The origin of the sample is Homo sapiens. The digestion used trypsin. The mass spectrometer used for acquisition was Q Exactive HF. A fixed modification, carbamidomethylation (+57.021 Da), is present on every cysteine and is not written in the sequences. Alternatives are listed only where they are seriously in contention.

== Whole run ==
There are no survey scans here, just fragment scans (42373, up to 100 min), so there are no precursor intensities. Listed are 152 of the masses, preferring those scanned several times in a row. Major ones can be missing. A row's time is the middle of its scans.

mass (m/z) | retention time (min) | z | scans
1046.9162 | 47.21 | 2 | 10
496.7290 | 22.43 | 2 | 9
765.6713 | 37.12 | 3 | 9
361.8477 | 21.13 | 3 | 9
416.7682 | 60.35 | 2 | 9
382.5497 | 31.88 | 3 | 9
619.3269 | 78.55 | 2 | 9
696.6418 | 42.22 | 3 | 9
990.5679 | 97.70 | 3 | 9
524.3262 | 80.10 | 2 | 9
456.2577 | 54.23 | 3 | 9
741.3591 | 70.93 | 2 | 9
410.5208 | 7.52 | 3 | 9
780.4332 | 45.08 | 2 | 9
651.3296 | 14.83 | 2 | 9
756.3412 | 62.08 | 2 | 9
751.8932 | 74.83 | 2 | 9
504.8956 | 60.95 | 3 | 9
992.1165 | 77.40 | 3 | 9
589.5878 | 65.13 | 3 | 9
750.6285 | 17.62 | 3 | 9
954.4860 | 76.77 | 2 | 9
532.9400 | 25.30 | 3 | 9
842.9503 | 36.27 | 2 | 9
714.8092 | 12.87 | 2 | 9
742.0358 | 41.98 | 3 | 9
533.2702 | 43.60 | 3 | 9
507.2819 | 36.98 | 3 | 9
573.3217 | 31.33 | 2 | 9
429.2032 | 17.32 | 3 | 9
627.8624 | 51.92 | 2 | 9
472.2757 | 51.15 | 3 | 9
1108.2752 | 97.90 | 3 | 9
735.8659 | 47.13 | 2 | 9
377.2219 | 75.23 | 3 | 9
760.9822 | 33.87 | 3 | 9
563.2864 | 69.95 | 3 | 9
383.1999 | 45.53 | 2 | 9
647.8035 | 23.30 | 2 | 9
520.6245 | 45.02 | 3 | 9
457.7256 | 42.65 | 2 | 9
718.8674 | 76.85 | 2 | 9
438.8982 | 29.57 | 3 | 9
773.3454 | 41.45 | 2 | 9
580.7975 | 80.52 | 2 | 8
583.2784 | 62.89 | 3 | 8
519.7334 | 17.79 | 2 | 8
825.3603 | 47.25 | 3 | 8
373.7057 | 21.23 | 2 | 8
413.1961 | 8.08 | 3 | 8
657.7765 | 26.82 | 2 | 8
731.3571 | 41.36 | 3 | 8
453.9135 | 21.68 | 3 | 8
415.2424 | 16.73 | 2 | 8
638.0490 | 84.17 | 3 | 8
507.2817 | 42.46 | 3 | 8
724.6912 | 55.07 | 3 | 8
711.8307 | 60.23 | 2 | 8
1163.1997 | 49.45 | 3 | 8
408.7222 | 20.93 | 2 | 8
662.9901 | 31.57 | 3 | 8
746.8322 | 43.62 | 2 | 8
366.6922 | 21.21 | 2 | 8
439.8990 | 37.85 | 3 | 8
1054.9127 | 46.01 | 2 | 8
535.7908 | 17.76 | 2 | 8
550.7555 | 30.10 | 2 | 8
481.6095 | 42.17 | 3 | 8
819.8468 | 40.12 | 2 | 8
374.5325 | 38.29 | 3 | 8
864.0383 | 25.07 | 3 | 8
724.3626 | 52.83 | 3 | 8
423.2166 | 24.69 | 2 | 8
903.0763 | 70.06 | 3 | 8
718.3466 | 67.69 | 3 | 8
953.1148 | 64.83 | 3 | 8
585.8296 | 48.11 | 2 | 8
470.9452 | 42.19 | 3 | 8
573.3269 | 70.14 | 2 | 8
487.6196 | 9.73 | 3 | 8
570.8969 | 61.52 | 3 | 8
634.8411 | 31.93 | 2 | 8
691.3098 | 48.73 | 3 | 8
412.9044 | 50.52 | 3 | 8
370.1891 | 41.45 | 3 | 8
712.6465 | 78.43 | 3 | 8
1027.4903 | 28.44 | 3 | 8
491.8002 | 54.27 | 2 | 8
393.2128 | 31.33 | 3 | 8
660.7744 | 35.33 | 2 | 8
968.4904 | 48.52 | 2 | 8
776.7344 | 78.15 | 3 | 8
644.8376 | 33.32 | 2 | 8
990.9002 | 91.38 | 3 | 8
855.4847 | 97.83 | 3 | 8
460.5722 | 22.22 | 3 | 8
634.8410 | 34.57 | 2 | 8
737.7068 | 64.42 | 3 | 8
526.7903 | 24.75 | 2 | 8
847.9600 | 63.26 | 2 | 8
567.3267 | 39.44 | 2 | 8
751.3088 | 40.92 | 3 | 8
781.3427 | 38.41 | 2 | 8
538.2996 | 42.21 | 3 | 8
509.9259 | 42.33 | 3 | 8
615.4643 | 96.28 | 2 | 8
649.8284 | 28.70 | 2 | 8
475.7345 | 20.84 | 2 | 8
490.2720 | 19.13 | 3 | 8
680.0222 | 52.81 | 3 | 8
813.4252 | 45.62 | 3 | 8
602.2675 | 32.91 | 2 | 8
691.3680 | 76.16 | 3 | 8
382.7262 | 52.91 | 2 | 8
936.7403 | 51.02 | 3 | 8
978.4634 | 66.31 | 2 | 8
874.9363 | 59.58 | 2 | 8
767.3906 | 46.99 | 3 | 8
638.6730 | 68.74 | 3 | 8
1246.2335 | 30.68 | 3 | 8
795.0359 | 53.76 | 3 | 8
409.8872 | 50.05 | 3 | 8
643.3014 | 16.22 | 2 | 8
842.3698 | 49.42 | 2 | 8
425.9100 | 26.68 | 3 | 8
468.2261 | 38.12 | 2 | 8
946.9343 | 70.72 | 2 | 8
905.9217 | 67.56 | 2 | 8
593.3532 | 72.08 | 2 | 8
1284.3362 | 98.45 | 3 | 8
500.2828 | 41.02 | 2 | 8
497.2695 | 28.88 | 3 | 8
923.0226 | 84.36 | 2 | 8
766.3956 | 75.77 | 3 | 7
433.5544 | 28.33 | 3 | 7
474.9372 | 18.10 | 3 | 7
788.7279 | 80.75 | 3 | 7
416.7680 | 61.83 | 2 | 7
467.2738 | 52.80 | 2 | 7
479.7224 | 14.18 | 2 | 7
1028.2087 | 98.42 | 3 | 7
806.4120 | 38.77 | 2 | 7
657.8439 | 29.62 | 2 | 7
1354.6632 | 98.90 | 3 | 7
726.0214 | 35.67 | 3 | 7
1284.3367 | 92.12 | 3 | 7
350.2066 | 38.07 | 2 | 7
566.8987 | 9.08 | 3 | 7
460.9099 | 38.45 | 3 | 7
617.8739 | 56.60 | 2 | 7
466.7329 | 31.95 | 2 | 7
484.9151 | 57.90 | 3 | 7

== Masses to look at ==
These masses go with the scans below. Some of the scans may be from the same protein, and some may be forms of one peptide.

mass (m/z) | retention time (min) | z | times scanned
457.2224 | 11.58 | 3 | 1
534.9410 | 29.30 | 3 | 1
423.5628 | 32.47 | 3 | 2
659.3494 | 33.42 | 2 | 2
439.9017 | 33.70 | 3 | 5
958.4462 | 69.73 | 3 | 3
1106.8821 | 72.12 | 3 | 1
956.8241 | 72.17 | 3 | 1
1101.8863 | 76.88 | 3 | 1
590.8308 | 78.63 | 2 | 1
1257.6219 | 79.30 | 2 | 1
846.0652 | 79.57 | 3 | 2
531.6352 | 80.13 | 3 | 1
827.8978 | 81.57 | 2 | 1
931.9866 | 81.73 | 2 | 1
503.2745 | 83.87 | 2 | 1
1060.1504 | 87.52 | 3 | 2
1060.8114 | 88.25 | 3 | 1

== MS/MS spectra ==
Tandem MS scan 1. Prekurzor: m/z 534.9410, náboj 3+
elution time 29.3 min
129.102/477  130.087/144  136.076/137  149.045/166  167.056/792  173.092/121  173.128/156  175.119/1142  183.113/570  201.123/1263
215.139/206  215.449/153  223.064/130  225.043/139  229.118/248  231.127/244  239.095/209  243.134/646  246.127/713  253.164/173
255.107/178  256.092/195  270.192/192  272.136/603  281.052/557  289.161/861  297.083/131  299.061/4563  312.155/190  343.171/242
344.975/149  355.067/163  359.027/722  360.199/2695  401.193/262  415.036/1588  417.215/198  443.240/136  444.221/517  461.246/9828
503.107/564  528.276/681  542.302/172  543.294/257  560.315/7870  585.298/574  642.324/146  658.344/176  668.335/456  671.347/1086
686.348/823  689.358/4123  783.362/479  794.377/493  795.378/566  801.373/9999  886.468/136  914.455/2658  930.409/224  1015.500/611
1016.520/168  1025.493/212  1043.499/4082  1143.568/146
Fragment annotation:
- y1, 175.12
- y2, 289.16
- y3, 360.20
- y4, 461.25
- y4^2+, 231.13
- y5, 560.32
- y6, 689.36
- b2, 270.19
- b4, 528.28
- b5, 585.30
- b6, 686.35
- b7, 801.37
- b7^2+, 401.19
- b8, 914.46
- b9, 1043.50
- y2-NH3, 272.14
- y3-NH3, 343.17
- y4-H2O, 443.24
- y4-NH3, 444.22
- y5-H2O, 542.30
- y6-H2O, 671.35
- b2-NH3, 253.16
- b6-H2O, 668.34
- b7-H2O, 783.36
- b9-H2O, 1025.49
- a8, 886.47
- a9, 1015.50
- internal-TA, 173.09
- internal-VT-CO, 173.13
- internal-VT-H2O, 183.11
- internal-VT, 201.12
- internal-LE-CO, 215.14
- internal-DL, 229.12
- internal-LE, 243.13
Candidates, best first:
1) IREEGTDLEVTANR: 0.99
Source protein: Pregnancy zone protein (PZP, P20742)

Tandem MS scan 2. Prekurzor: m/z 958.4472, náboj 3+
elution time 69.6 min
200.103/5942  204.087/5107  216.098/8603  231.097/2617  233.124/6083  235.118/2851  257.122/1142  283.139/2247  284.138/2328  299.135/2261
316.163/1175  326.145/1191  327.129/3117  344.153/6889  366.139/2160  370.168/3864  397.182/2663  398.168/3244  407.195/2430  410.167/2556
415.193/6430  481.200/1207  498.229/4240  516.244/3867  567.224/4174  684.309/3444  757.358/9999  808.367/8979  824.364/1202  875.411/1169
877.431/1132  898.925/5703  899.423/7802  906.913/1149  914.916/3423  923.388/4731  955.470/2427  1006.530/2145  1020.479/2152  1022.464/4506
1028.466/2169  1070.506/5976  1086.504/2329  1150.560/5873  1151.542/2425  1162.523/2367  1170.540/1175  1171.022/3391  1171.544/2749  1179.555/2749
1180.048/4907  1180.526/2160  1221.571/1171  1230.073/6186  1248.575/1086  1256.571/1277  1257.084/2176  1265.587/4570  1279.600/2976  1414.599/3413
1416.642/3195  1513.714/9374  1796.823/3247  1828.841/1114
Fragment annotation:
- y3, 407.20
- y4, 567.22
- y7, 808.37
- y8, 923.39
- y9, 1022.46
- y10, 1150.56
- y11, 1279.60
- y12, 1416.64
- y13, 1513.71
- y13^2+, 757.36
- y15, 1828.84
- y15^2+, 914.92
- y18^2+, 1086.50
- y19^2+, 1179.56
- y20^2+, 1230.07
- y21^2+, 1265.59
- b3, 216.10
- b4, 344.15
- b5, 415.19
- b6, 516.24
- y19-H2O^2+, 1170.54
- y19-NH3^2+, 1171.02
- y20-NH3^2+, 1221.57
- y21-H2O^2+, 1256.57
- y21-NH3^2+, 1257.08
- b4-H2O, 326.15
- b4-NH3, 327.13
- b5-H2O, 397.18
- b5-NH3, 398.17
- b6-H2O, 498.23
- b7-H2O, 684.31
- b10-NH3, 1028.47
- a4, 316.16
- internal-AQ, 200.10
- internal-TE, 231.10
- internal-PH, 235.12
- internal-GAQ, 257.12
- y19^2+ iso1, 1180.05
Candidates, best first:
1) SGAQATWTELP(ox)W(ox)PHEKVDGALCMEK: 0.40
Source protein: Hemopexin (HPX, P02790), if the peptide is right

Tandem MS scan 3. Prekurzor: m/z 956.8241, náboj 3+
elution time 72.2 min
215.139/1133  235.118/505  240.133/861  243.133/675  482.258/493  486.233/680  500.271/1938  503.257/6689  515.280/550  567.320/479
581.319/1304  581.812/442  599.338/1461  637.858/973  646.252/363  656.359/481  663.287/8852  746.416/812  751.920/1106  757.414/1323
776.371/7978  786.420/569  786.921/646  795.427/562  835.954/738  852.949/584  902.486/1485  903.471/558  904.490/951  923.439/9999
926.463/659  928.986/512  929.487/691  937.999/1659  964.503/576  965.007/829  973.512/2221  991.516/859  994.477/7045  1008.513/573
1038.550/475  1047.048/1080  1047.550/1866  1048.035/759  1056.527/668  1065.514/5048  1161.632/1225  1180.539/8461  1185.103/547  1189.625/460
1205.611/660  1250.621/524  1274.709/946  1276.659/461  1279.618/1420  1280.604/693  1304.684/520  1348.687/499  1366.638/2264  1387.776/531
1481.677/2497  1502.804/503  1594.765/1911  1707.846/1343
Fragment annotation:
- y5, 503.26
- y6, 663.29
- y7, 776.37
- y8, 923.44
- y9, 994.48
- y10, 1065.51
- y11, 1180.54
- y12, 1279.62
- y13, 1366.64
- y14, 1481.68
- y15, 1594.77
- y16, 1707.85
- y20^2+, 1056.53
- y23^2+, 1185.10
- b2, 243.13
- b4, 500.27
- b5, 599.34
- b6, 656.36
- b7, 757.41
- b9, 991.52
- b11, 1161.63
- b11^2+, 581.32
- b12, 1274.71
- b12^2+, 637.86
- b13, 1387.78
- b14, 1502.80
- b14^2+, 751.92
- b15^2+, 795.43
- b17^2+, 902.49
- b18^2+, 938.00
- b19^2+, 973.51
- b20^2+, 1047.05
- y5-NH3, 486.23
- y6-NH3, 646.25
- y25-H2O^2+, 1304.68
- b4-H2O, 482.26
- b15-H2O^2+, 786.42
- b15-NH3^2+, 786.92
- b16-H2O^2+, 835.95
- b18-H2O^2+, 928.99
- b18-NH3^2+, 929.49
- b19-H2O^2+, 964.50
- b19-NH3^2+, 965.01
- b20-NH3^2+, 1038.55
- a2, 215.14
- internal-PH, 235.12
- b20^2+ iso1, 1047.55
Candidates, best first:
1) LEKEVGTPHGIILDSVDAAFICPGSSR: 0.99
Source protein: Hemopexin (HPX, P02790)

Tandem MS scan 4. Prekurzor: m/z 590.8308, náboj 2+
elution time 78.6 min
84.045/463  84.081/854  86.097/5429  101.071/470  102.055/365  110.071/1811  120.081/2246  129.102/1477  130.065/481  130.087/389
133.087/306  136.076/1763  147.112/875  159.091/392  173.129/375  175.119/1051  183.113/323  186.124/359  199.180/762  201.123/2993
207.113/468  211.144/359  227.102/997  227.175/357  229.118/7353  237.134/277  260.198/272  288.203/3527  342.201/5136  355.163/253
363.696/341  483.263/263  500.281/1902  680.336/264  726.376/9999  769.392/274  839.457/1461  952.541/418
Fragment annotation:
- y1, 175.12
- y2, 288.20
- y4, 500.28
- y6, 726.38
- y6^2+, 363.70
- y7, 839.46
- y8, 952.54
- b2, 229.12
- b3, 342.20
- a2, 201.12
- internal-LL-CO, 199.18
- internal-LP, 211.14
- internal-PQ(deam), 227.10
- internal-LL, 227.18
- imm(L/I), 86.10
Candidates, best first:
1) DLLLPQ(deam)PDLR: 0.98
Source protein: Leucine-rich alpha-2-glycoprotein (LRG1, P02750)

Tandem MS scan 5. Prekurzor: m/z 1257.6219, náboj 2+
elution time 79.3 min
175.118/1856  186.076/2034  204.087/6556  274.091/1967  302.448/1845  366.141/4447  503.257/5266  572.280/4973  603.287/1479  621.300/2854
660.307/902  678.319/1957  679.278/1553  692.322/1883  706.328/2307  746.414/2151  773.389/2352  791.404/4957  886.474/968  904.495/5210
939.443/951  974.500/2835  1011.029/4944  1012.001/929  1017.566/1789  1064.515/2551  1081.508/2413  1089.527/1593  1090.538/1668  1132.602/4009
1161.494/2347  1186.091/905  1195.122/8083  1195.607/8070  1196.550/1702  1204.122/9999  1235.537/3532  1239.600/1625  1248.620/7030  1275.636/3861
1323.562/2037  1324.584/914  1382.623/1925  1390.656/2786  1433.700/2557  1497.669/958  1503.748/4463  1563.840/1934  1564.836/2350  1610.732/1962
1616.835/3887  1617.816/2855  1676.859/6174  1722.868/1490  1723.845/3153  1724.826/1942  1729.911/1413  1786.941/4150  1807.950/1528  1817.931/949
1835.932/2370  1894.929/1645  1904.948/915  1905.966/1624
Fragment annotation:
- y1, 175.12
- y6, 679.28
- y8, 939.44
- y10, 1081.51
- y11, 1196.55
- y13, 1382.62
- y14, 1497.67
- y15, 1610.73
- y16, 1723.85
- y20^2+, 1064.52
- b6, 621.30
- b7, 678.32
- b8, 791.40
- b9, 904.50
- b10, 1017.57
- b11, 1132.60
- b14, 1433.70
- b17, 1722.87
- b18, 1835.93
- b6-H2O, 603.29
- b7-H2O, 660.31
- b8-H2O, 773.39
- b9-H2O, 886.47
- b18-H2O, 1817.93
- a18, 1807.95
- precursor-H2O^2+, 1248.62
Candidates, best first:
1) EVGTPHGIILDSVDAAFICP(ox)GSSR: 0.65
Source protein: Hemopexin (HPX, P02790), if the peptide is right

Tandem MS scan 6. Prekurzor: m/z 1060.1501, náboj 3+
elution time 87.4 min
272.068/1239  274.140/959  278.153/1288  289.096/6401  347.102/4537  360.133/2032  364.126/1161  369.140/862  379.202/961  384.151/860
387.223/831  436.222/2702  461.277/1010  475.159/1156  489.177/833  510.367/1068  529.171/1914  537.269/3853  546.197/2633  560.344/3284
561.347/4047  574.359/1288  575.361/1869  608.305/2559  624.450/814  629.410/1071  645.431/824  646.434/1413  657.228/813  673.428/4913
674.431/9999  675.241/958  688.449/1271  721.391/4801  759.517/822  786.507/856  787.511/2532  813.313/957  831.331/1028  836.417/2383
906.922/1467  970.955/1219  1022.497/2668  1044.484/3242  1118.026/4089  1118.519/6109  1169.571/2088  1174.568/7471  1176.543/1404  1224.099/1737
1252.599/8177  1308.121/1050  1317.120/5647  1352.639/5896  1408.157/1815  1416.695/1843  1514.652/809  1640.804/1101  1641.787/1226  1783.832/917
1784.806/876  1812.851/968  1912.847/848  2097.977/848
Fragment annotation:
- y2, 278.15
- y3, 379.20
- y4, 436.22
- y5, 537.27
- y6, 608.31
- y7, 721.39
- y8, 836.42
- y9, 1022.50
- y10, 1169.57
- y13, 1640.80
- y15, 1812.85
- y15^2+, 906.92
- y16^2+, 970.96
- y17^2+, 1044.48
- y18^2+, 1118.03
- y19^2+, 1174.57
- y20^2+, 1224.10
- y21^2+, 1252.60
- y22^2+, 1317.12
- y23^2+, 1352.64
- b3, 347.10
- b4, 475.16
- b5, 546.20
- b6, 675.24
- b8, 831.33
- y22-H2O^2+, 1308.12
- y24-NH3^2+, 1408.16
- b5-NH3, 529.17
- b6-H2O, 657.23
- b8-H2O, 813.31
- internal-CQ, 289.10
- internal-CQA, 360.13
- internal-ECQA, 489.18
- y18^2+ iso1, 1118.52
Candidates, best first:
1) GECQAEGVLFFQGDREWFWDLATGTMK: 0.99
Source protein: Hemopexin (HPX, P02790)

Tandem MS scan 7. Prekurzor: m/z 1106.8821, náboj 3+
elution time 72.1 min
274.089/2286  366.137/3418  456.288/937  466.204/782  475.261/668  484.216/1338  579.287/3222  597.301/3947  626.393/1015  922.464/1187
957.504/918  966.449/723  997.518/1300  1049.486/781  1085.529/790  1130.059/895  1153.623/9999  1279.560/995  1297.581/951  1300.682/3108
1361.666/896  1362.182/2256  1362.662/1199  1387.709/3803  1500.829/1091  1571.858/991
Fragment annotation:
- y4, 456.29
- y6, 626.39
- y9, 957.50
- y11, 1153.62
- y12, 1300.68
- y13, 1387.71
- y14, 1500.83
- y15, 1571.86
- y26^2+, 1361.67
- b5, 484.22
- b6, 597.30
- b9, 922.46
- b19^2+, 966.45
- b5-H2O, 466.20
- b6-H2O, 579.29
Candidates, best first:
1) SGTHTLPVESGDM(ox)KGSFALSFPVESDVAPIAR: 0.90
Source protein: Pregnancy zone protein (PZP, P20742)

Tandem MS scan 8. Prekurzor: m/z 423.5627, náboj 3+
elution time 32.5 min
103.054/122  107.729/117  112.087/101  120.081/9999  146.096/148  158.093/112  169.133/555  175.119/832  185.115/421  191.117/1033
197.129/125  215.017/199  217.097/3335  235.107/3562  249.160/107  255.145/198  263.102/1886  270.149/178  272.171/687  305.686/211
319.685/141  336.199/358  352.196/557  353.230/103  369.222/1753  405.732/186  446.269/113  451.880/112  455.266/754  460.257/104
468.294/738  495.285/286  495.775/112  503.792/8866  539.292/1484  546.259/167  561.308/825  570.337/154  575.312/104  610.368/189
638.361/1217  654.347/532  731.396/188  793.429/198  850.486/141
Fragment annotation:
- y1, 175.12
- y2, 272.17
- y3, 369.22
- y3^2+, 185.12
- y4, 468.29
- y6, 654.35
- y7^2+, 405.73
- y8^2+, 455.27
- y9^2+, 503.79
- y9^3+, 336.20
- y10^2+, 561.31
- b2, 263.10
- y1-NH3, 158.09
- y2-NH3, 255.15
- y3-NH3, 352.20
- y7-NH3, 793.43
- y8-H2O^2+, 446.27
- y9-NH3^2+, 495.29
- a2, 235.11
- internal-PV-CO, 169.13
- internal-PV, 197.13
- internal-PVR, 353.23
- internal-PVRGE, 539.29
- internal-PVRGEV, 638.36
- imm(R-NH3), 112.09
- imm(F), 120.08
Candidates, best first:
1) FDPVRGEVPPR: 0.99
Source protein: Hemopexin (HPX, P02790)

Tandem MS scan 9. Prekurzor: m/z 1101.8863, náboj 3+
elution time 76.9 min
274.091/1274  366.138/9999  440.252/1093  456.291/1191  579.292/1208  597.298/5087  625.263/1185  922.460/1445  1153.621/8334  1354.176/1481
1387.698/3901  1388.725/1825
Fragment annotation:
- y4, 456.29
- y11, 1153.62
- b6, 597.30
- b9, 922.46
- b6-H2O, 579.29
Candidates, best first:
1) SGTHTLPVESGDMKGSFALSFPVESDVAPIAR via the M+1 peak: 0.60
Source protein: Pregnancy zone protein (PZP, P20742), if the peptide is right

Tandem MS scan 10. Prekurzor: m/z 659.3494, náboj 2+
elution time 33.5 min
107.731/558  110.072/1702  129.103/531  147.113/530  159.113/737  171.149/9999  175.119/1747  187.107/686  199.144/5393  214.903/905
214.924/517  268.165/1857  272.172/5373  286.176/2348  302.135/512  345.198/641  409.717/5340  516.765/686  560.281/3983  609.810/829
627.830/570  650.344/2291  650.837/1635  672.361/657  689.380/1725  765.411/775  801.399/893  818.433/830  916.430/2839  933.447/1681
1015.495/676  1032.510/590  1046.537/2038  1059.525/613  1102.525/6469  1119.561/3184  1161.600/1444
Fragment annotation:
- y1, 175.12
- y2, 272.17
- y5, 689.38
- y5^2+, 345.20
- y6, 818.43
- y6^2+, 409.72
- y7, 933.45
- y8, 1032.51
- y8^2+, 516.77
- y9, 1119.56
- y9^2+, 560.28
- y10^2+, 609.81
- b2, 199.14
- b3, 286.18
- b9, 1046.54
- y5-NH3, 672.36
- y6-NH3, 801.40
- y7-NH3, 916.43
- y8-NH3, 1015.50
- y9-NH3, 1102.53
- b3-H2O, 268.17
- a2, 171.15
- precursor-H2O^2+, 650.34
- precursor-NH3^2+, 650.84
- internal-VS-CO, 159.11
- internal-VS, 187.11
- internal-SVD, 302.14
Candidates, best first:
1) VVSVDENFRPR: 0.99
Source protein: Pregnancy zone protein (PZP, P20742)

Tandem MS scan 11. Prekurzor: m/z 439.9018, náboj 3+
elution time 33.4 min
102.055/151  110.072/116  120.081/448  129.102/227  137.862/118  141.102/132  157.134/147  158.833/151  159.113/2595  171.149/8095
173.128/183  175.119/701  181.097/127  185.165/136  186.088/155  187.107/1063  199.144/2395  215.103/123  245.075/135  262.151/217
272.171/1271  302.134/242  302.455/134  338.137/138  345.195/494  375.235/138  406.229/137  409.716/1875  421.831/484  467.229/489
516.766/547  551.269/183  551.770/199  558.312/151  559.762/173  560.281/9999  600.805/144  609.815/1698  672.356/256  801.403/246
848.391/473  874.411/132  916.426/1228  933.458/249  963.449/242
The same neutral mass as scan 10, at another charge and at about the same time. Recurring here: that scan's y1, y2, y5^2+, y6^2+, y7, y8^2+, y9^2+ and y10^2+.
Fragment annotation:
- y1, 175.12
- y2, 272.17
- y5^2+, 345.20
- y6^2+, 409.72
- y7, 933.46
- y7^2+, 467.23
- y8^2+, 516.77
- y9^2+, 560.28
- y10^2+, 609.82
- b2, 199.14
- y4-NH3, 558.31
- y5-NH3, 672.36
- y6-NH3, 801.40
- y7-NH3, 916.43
- y9-H2O^2+, 551.27
- y9-NH3^2+, 551.77
- y10-H2O^2+, 600.81
- a2, 171.15
- internal-VS-CO, 159.11
- internal-VS, 187.11
- internal-VD, 215.10
- internal-DE, 245.08
- internal-SVD, 302.13
- imm(E), 102.06
- imm(F), 120.08
Candidates, best first:
1) VVSVDENFRPR: 0.99
Source protein: Pregnancy zone protein (PZP, P20742)

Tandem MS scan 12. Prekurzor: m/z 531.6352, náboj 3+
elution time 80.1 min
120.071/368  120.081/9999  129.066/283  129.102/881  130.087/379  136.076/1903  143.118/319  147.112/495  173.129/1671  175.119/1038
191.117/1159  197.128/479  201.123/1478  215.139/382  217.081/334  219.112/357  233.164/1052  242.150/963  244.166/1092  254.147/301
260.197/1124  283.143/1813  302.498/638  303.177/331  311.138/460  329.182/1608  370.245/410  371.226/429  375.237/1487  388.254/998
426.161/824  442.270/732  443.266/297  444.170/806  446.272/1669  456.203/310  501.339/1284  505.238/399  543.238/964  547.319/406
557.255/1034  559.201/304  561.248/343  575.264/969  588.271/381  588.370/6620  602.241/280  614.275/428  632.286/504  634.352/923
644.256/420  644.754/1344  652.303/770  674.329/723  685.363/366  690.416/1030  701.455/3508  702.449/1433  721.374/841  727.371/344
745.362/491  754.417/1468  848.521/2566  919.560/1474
Fragment annotation:
- y1, 147.11
- y2, 260.20
- y3, 388.25
- y4, 501.34
- y5, 588.37
- y6, 701.46
- y7, 848.52
- y8, 919.56
- b2, 201.12
- b6, 575.26
- b7, 674.33
- y1-H2O, 129.10
- y1-NH3, 130.09
- y3-H2O, 370.25
- y3-NH3, 371.23
- b3-H2O, 254.15
- b6-H2O, 557.26
- a2, 173.13
- a3, 244.17
- internal-AF-CO, 191.12
- internal-SE, 217.08
- internal-AF, 219.11
- internal-IQ, 242.15
- internal-SIQ, 329.18
- imm(F), 120.08
Candidates, best first:
1) ISASSEVAFLSIQIK: 0.99
Source protein: Pregnancy zone protein (PZP, P20742)

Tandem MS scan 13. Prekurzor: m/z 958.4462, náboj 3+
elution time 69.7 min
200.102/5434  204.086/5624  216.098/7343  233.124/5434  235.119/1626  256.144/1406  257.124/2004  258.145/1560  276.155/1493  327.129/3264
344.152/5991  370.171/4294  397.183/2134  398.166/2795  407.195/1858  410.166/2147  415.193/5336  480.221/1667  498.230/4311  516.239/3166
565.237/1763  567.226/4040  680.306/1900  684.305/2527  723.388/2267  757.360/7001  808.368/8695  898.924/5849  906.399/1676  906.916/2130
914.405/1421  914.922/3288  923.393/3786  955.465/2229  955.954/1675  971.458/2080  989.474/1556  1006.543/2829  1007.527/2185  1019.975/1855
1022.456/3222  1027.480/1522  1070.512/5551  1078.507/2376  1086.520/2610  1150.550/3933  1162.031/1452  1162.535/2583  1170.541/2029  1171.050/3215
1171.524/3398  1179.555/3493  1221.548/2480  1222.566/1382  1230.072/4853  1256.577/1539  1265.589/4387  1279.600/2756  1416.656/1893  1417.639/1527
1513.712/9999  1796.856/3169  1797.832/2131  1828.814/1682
Fragment annotation:
- y2, 276.16
- y3, 407.20
- y4, 567.23
- y5, 680.31
- y7, 808.37
- y8, 923.39
- y9, 1022.46
- y10, 1150.55
- y11, 1279.60
- y12, 1416.66
- y13, 1513.71
- y13^2+, 757.36
- y15, 1828.81
- y15^2+, 914.92
- y16^2+, 971.46
- y18^2+, 1086.52
- y19^2+, 1179.56
- y20^2+, 1230.07
- y21^2+, 1265.59
- b3, 216.10
- b4, 344.15
- b5, 415.19
- b6, 516.24
- y2-H2O, 258.15
- y15-NH3^2+, 906.40
- y19-H2O^2+, 1170.54
- y20-NH3^2+, 1221.55
- y21-H2O^2+, 1256.58
- b4-NH3, 327.13
- b5-H2O, 397.18
- b5-NH3, 398.17
- b6-H2O, 498.23
- b7-H2O, 684.31
- b9-H2O, 914.41
- b10-H2O, 1027.48
- internal-AQ, 200.10
- internal-PH, 235.12
- internal-GAQ, 257.12
- y19-H2O^2+ iso1, 1171.05
Candidates, best first:
1) SGAQATWTELPW(diox)PHEKVDGALCMEK: 0.50
2) SGAQATW(diox)TELPWPHEKVDGALCMEK: 0.35
The doubt is over which residue is modified.
Source protein: Hemopexin (HPX, P02790)

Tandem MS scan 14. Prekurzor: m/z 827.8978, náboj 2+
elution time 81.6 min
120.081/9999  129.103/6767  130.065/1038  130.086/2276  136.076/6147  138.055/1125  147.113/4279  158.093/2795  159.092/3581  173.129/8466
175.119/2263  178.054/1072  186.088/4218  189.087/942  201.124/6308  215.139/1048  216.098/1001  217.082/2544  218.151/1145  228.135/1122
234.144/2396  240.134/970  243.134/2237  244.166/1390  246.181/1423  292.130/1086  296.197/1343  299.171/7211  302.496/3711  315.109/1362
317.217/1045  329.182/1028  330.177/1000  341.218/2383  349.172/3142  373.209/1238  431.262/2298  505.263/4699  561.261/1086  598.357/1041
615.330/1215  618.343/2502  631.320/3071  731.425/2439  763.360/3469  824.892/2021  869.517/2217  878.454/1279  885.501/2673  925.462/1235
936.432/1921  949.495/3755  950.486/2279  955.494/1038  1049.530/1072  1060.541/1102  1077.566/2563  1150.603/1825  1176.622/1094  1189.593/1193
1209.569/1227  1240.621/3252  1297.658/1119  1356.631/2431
Fragment annotation:
- y1, 147.11
- y2, 218.15
- y3, 317.22
- y4, 431.26
- y8, 936.43
- y9, 1049.53
- y10, 1209.57
- y11, 1356.63
- b2, 186.09
- b3, 299.17
- y1-H2O, 129.10
- y1-NH3, 130.09
- y2-NH3, 201.12
- a2, 158.09
- imm(F), 120.08
- imm(W), 159.09
Candidates, best first:
1) NALFCLESAW(diox)NVAK: 0.85
Source protein: Pregnancy zone protein (PZP, P20742)

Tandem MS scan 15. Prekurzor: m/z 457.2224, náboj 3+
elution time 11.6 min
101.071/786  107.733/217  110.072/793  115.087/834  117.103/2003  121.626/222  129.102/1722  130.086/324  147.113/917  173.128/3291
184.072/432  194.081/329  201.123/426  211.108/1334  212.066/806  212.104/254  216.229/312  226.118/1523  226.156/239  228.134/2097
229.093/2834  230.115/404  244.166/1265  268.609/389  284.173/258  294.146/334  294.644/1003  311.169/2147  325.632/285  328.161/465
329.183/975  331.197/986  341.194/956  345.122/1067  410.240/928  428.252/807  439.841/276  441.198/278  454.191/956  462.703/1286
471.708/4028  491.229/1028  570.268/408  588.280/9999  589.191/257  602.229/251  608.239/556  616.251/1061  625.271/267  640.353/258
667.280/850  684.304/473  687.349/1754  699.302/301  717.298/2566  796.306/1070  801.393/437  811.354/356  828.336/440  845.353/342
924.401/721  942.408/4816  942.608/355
Fragment annotation:
- y1, 147.11
- y2, 284.17
- y3, 341.19
- y5, 616.25
- y6, 717.30
- y7, 845.35
- y8, 942.41
- y8^2+, 471.71
- b2, 228.13
- b3, 329.18
- b4, 428.25
- y1-H2O, 129.10
- y1-NH3, 130.09
- y7-NH3, 828.34
- y8-H2O, 924.40
- y8-H2O^2+, 462.70
- b2-NH3, 211.11
- b3-H2O, 311.17
- b4-H2O, 410.24
- imm(Q), 101.07
- imm(H), 110.07
Candidates, best first:
1) VQTVPQTCDGHK: 0.99
Source protein: Pregnancy zone protein (PZP, P20742)

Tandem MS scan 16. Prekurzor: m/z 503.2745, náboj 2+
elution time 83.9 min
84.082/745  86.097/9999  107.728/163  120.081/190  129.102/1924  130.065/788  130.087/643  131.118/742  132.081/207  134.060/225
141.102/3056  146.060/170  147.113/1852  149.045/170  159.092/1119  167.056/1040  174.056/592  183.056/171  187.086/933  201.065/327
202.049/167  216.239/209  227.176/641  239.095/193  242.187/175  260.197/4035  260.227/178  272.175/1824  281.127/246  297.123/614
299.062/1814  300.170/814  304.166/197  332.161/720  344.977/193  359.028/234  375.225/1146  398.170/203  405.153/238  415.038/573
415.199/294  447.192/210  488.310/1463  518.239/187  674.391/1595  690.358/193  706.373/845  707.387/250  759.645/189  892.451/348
Fragment annotation:
- y1, 147.11
- y2, 260.20
- y3, 375.23
- y4, 488.31
- y5, 674.39
- y6, 892.45
- b2, 332.16
- b3, 518.24
- y1-H2O, 129.10
- y1-NH3, 130.09
- y2-H2O, 242.19
- a2, 304.17
- internal-WL-CO, 272.18
- internal-WL, 300.17
- internal-W(diox)W, 405.15
- internal-WLD, 415.20
- imm(K-NH3), 84.08
- imm(L/I), 86.10
- imm(W), 159.09
Candidates, best first:
1) LW(diox)WLDLK: 0.70
2) LWW(diox)LDLK: 0.15
The doubt is over which residue is modified.
Source protein: Hemopexin (HPX, P02790)

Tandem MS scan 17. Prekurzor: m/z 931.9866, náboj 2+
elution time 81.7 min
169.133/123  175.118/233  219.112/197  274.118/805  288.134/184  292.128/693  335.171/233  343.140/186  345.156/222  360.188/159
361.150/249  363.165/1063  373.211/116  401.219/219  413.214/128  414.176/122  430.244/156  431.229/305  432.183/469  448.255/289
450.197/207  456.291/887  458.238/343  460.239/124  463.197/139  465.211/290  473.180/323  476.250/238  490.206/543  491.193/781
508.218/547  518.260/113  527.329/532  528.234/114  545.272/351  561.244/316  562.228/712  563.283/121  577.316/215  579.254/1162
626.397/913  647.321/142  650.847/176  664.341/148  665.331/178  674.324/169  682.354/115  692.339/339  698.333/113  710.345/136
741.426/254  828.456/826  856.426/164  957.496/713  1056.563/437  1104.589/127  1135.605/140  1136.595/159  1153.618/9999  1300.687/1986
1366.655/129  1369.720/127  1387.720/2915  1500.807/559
Against scan 7, this peptide measures about 1455.67 Da lighter. The peaks in common include scan 7's y4, y6, y9, y11, y12, y13 and y14.
Fragment annotation:
- y1, 175.12
- y4, 456.29
- y5, 527.33
- y6, 626.40
- y7, 741.43
- y8, 828.46
- y9, 957.50
- y10, 1056.56
- y11, 1153.62
- y11^2+, 577.32
- y12, 1300.69
- y12^2+, 650.85
- y13, 1387.72
- y14, 1500.81
- b3, 292.13
- b4, 363.17
- b5, 476.25
- b6, 563.28
- b7, 710.35
- y11-H2O, 1135.61
- y11-NH3, 1136.60
- y13-H2O, 1369.72
- b3-H2O, 274.12
- b4-H2O, 345.16
- b5-H2O, 458.24
- b6-H2O, 545.27
- b7-H2O, 692.34
- a4, 335.17
- a5, 448.26
- a7, 682.35
- internal-FA, 219.11
- internal-SFPV, 431.23
Candidates, best first:
1) GSFALSFPVESDVAPIAR: 0.99
Source protein: Pregnancy zone protein (PZP, P20742)

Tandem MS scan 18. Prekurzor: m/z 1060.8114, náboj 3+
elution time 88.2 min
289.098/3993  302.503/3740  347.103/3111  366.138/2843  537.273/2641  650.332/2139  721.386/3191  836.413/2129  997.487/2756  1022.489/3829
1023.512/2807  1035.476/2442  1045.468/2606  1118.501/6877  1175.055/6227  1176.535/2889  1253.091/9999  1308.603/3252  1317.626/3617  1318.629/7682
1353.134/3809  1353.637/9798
Fragment annotation:
- y5, 537.27
- y7, 721.39
- y8, 836.41
- y9, 1022.49
- y18^2+, 1118.50
- y19^2+, 1175.06
- y21^2+, 1253.09
- y22^2+, 1317.63
- y23^2+, 1353.13
- b3, 347.10
- y22-H2O^2+, 1308.60
- y23^2+ iso1, 1353.64
Candidates, best first:
1) GECQAEGVLFFQ(deam)GDREWFWDLATGTMK via the M+1 peak: 0.85
Source protein: Hemopexin (HPX, P02790)

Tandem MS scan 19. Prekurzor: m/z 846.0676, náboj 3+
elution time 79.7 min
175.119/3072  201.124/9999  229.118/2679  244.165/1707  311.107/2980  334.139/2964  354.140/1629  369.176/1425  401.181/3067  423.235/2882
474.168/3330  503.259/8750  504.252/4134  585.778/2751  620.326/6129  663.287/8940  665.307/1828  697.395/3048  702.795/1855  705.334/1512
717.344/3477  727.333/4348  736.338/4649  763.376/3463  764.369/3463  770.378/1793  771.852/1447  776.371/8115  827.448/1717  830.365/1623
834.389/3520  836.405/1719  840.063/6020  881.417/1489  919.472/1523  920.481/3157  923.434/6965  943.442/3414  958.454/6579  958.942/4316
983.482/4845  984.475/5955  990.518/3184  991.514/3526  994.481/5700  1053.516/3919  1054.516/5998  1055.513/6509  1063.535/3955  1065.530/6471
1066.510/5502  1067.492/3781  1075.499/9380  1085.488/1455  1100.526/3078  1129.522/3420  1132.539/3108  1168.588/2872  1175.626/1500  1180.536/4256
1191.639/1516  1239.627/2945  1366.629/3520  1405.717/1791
Compared with scan 3, the neutral mass is about 332.27 Da lighter. Shared peaks include that scan's y5, y6, y7, y8, y9, y10, y11 and y13. Shifted by that mass, divided by the ion's charge: scan 3's b14^2+ to 585.78 (b11^2+ here), b17^2+ to 736.34 (b14^2+ here), b18^2+ to 771.85 (b15^2+ here).
Fragment annotation:
- y1, 175.12
- y5, 503.26
- y6, 663.29
- y7, 776.37
- y8, 923.43
- y9, 994.48
- y10, 1065.53
- y11, 1180.54
- y13, 1366.63
- y18^2+, 958.45
- y20^2+, 1075.50
- b2, 229.12
- b11^2+, 585.78
- b14^2+, 736.34
- b15^2+, 771.85
- y20-H2O^2+, 1066.51
- b4-H2O, 369.18
- b14-H2O^2+, 727.33
- b21-H2O^2+, 1085.49
- a2, 201.12
- precursor-H2O^3+, 840.06
Candidates, best first:
1) EVGTPHGIILDSVDAAFICPGSSR, carrying a potassium ion in place of a proton (+37.956 Da) at an undetermined site: 0.90
Source protein: Hemopexin (HPX, P02790)

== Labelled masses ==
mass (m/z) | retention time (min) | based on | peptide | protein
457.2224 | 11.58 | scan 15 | VQTVPQTCDGHK | PZP
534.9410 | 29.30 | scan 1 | IREEGTDLEVTANR | PZP
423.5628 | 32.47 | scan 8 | FDPVRGEVPPR | HPX
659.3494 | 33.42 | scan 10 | VVSVDENFRPR | PZP
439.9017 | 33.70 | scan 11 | VVSVDENFRPR | PZP
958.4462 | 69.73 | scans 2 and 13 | SGAQATWTELPW(diox)PHEKVDGALCMEK (site uncertain) | HPX
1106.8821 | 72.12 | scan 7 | SGTHTLPVESGDM(ox)KGSFALSFPVESDVAPIAR | PZP
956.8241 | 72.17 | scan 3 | LEKEVGTPHGIILDSVDAAFICPGSSR | HPX
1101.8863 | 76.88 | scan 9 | SGTHTLPVESGDMKGSFALSFPVESDVAPIAR via the M+1 peak (uncertain) | PZP, if the peptide is right
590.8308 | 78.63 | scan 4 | DLLLPQ(deam)PDLR | LRG1
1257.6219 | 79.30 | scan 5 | EVGTPHGIILDSVDAAFICP(ox)GSSR (uncertain) | HPX, if the peptide is right
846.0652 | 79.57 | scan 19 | EVGTPHGIILDSVDAAFICPGSSR with a potassium ion in place of a proton (+37.956 Da) (unlocalised) | HPX
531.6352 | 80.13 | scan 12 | ISASSEVAFLSIQIK | PZP
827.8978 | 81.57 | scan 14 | NALFCLESAW(diox)NVAK | PZP
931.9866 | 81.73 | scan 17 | GSFALSFPVESDVAPIAR | PZP
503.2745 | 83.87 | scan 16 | LW(diox)WLDLK (site uncertain) | HPX
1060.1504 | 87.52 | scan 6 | GECQAEGVLFFQGDREWFWDLATGTMK | HPX
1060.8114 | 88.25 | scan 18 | GECQAEGVLFFQ(deam)GDREWFWDLATGTMK via the M+1 peak | HPX

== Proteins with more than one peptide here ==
- Scans 1, 7, 10, 11, 12, 14, 15 and 17: 7 peptides of Pregnancy zone protein (PZP, P20742). These scans cover residues 93-107, 147-157, 322-335, 504-535, 1129-1142 and 1351-1362 of its 1482 residues. Scan 9 may belong here too.
- Scans 3, 6, 8, 13, 16, 18 and 19: 6 peptides of Hemopexin (HPX, P02790). These scans cover residues 152-178, 209-219, 345-371 and 380-411 of its 462 residues. Scans 2 and 5 may belong here too.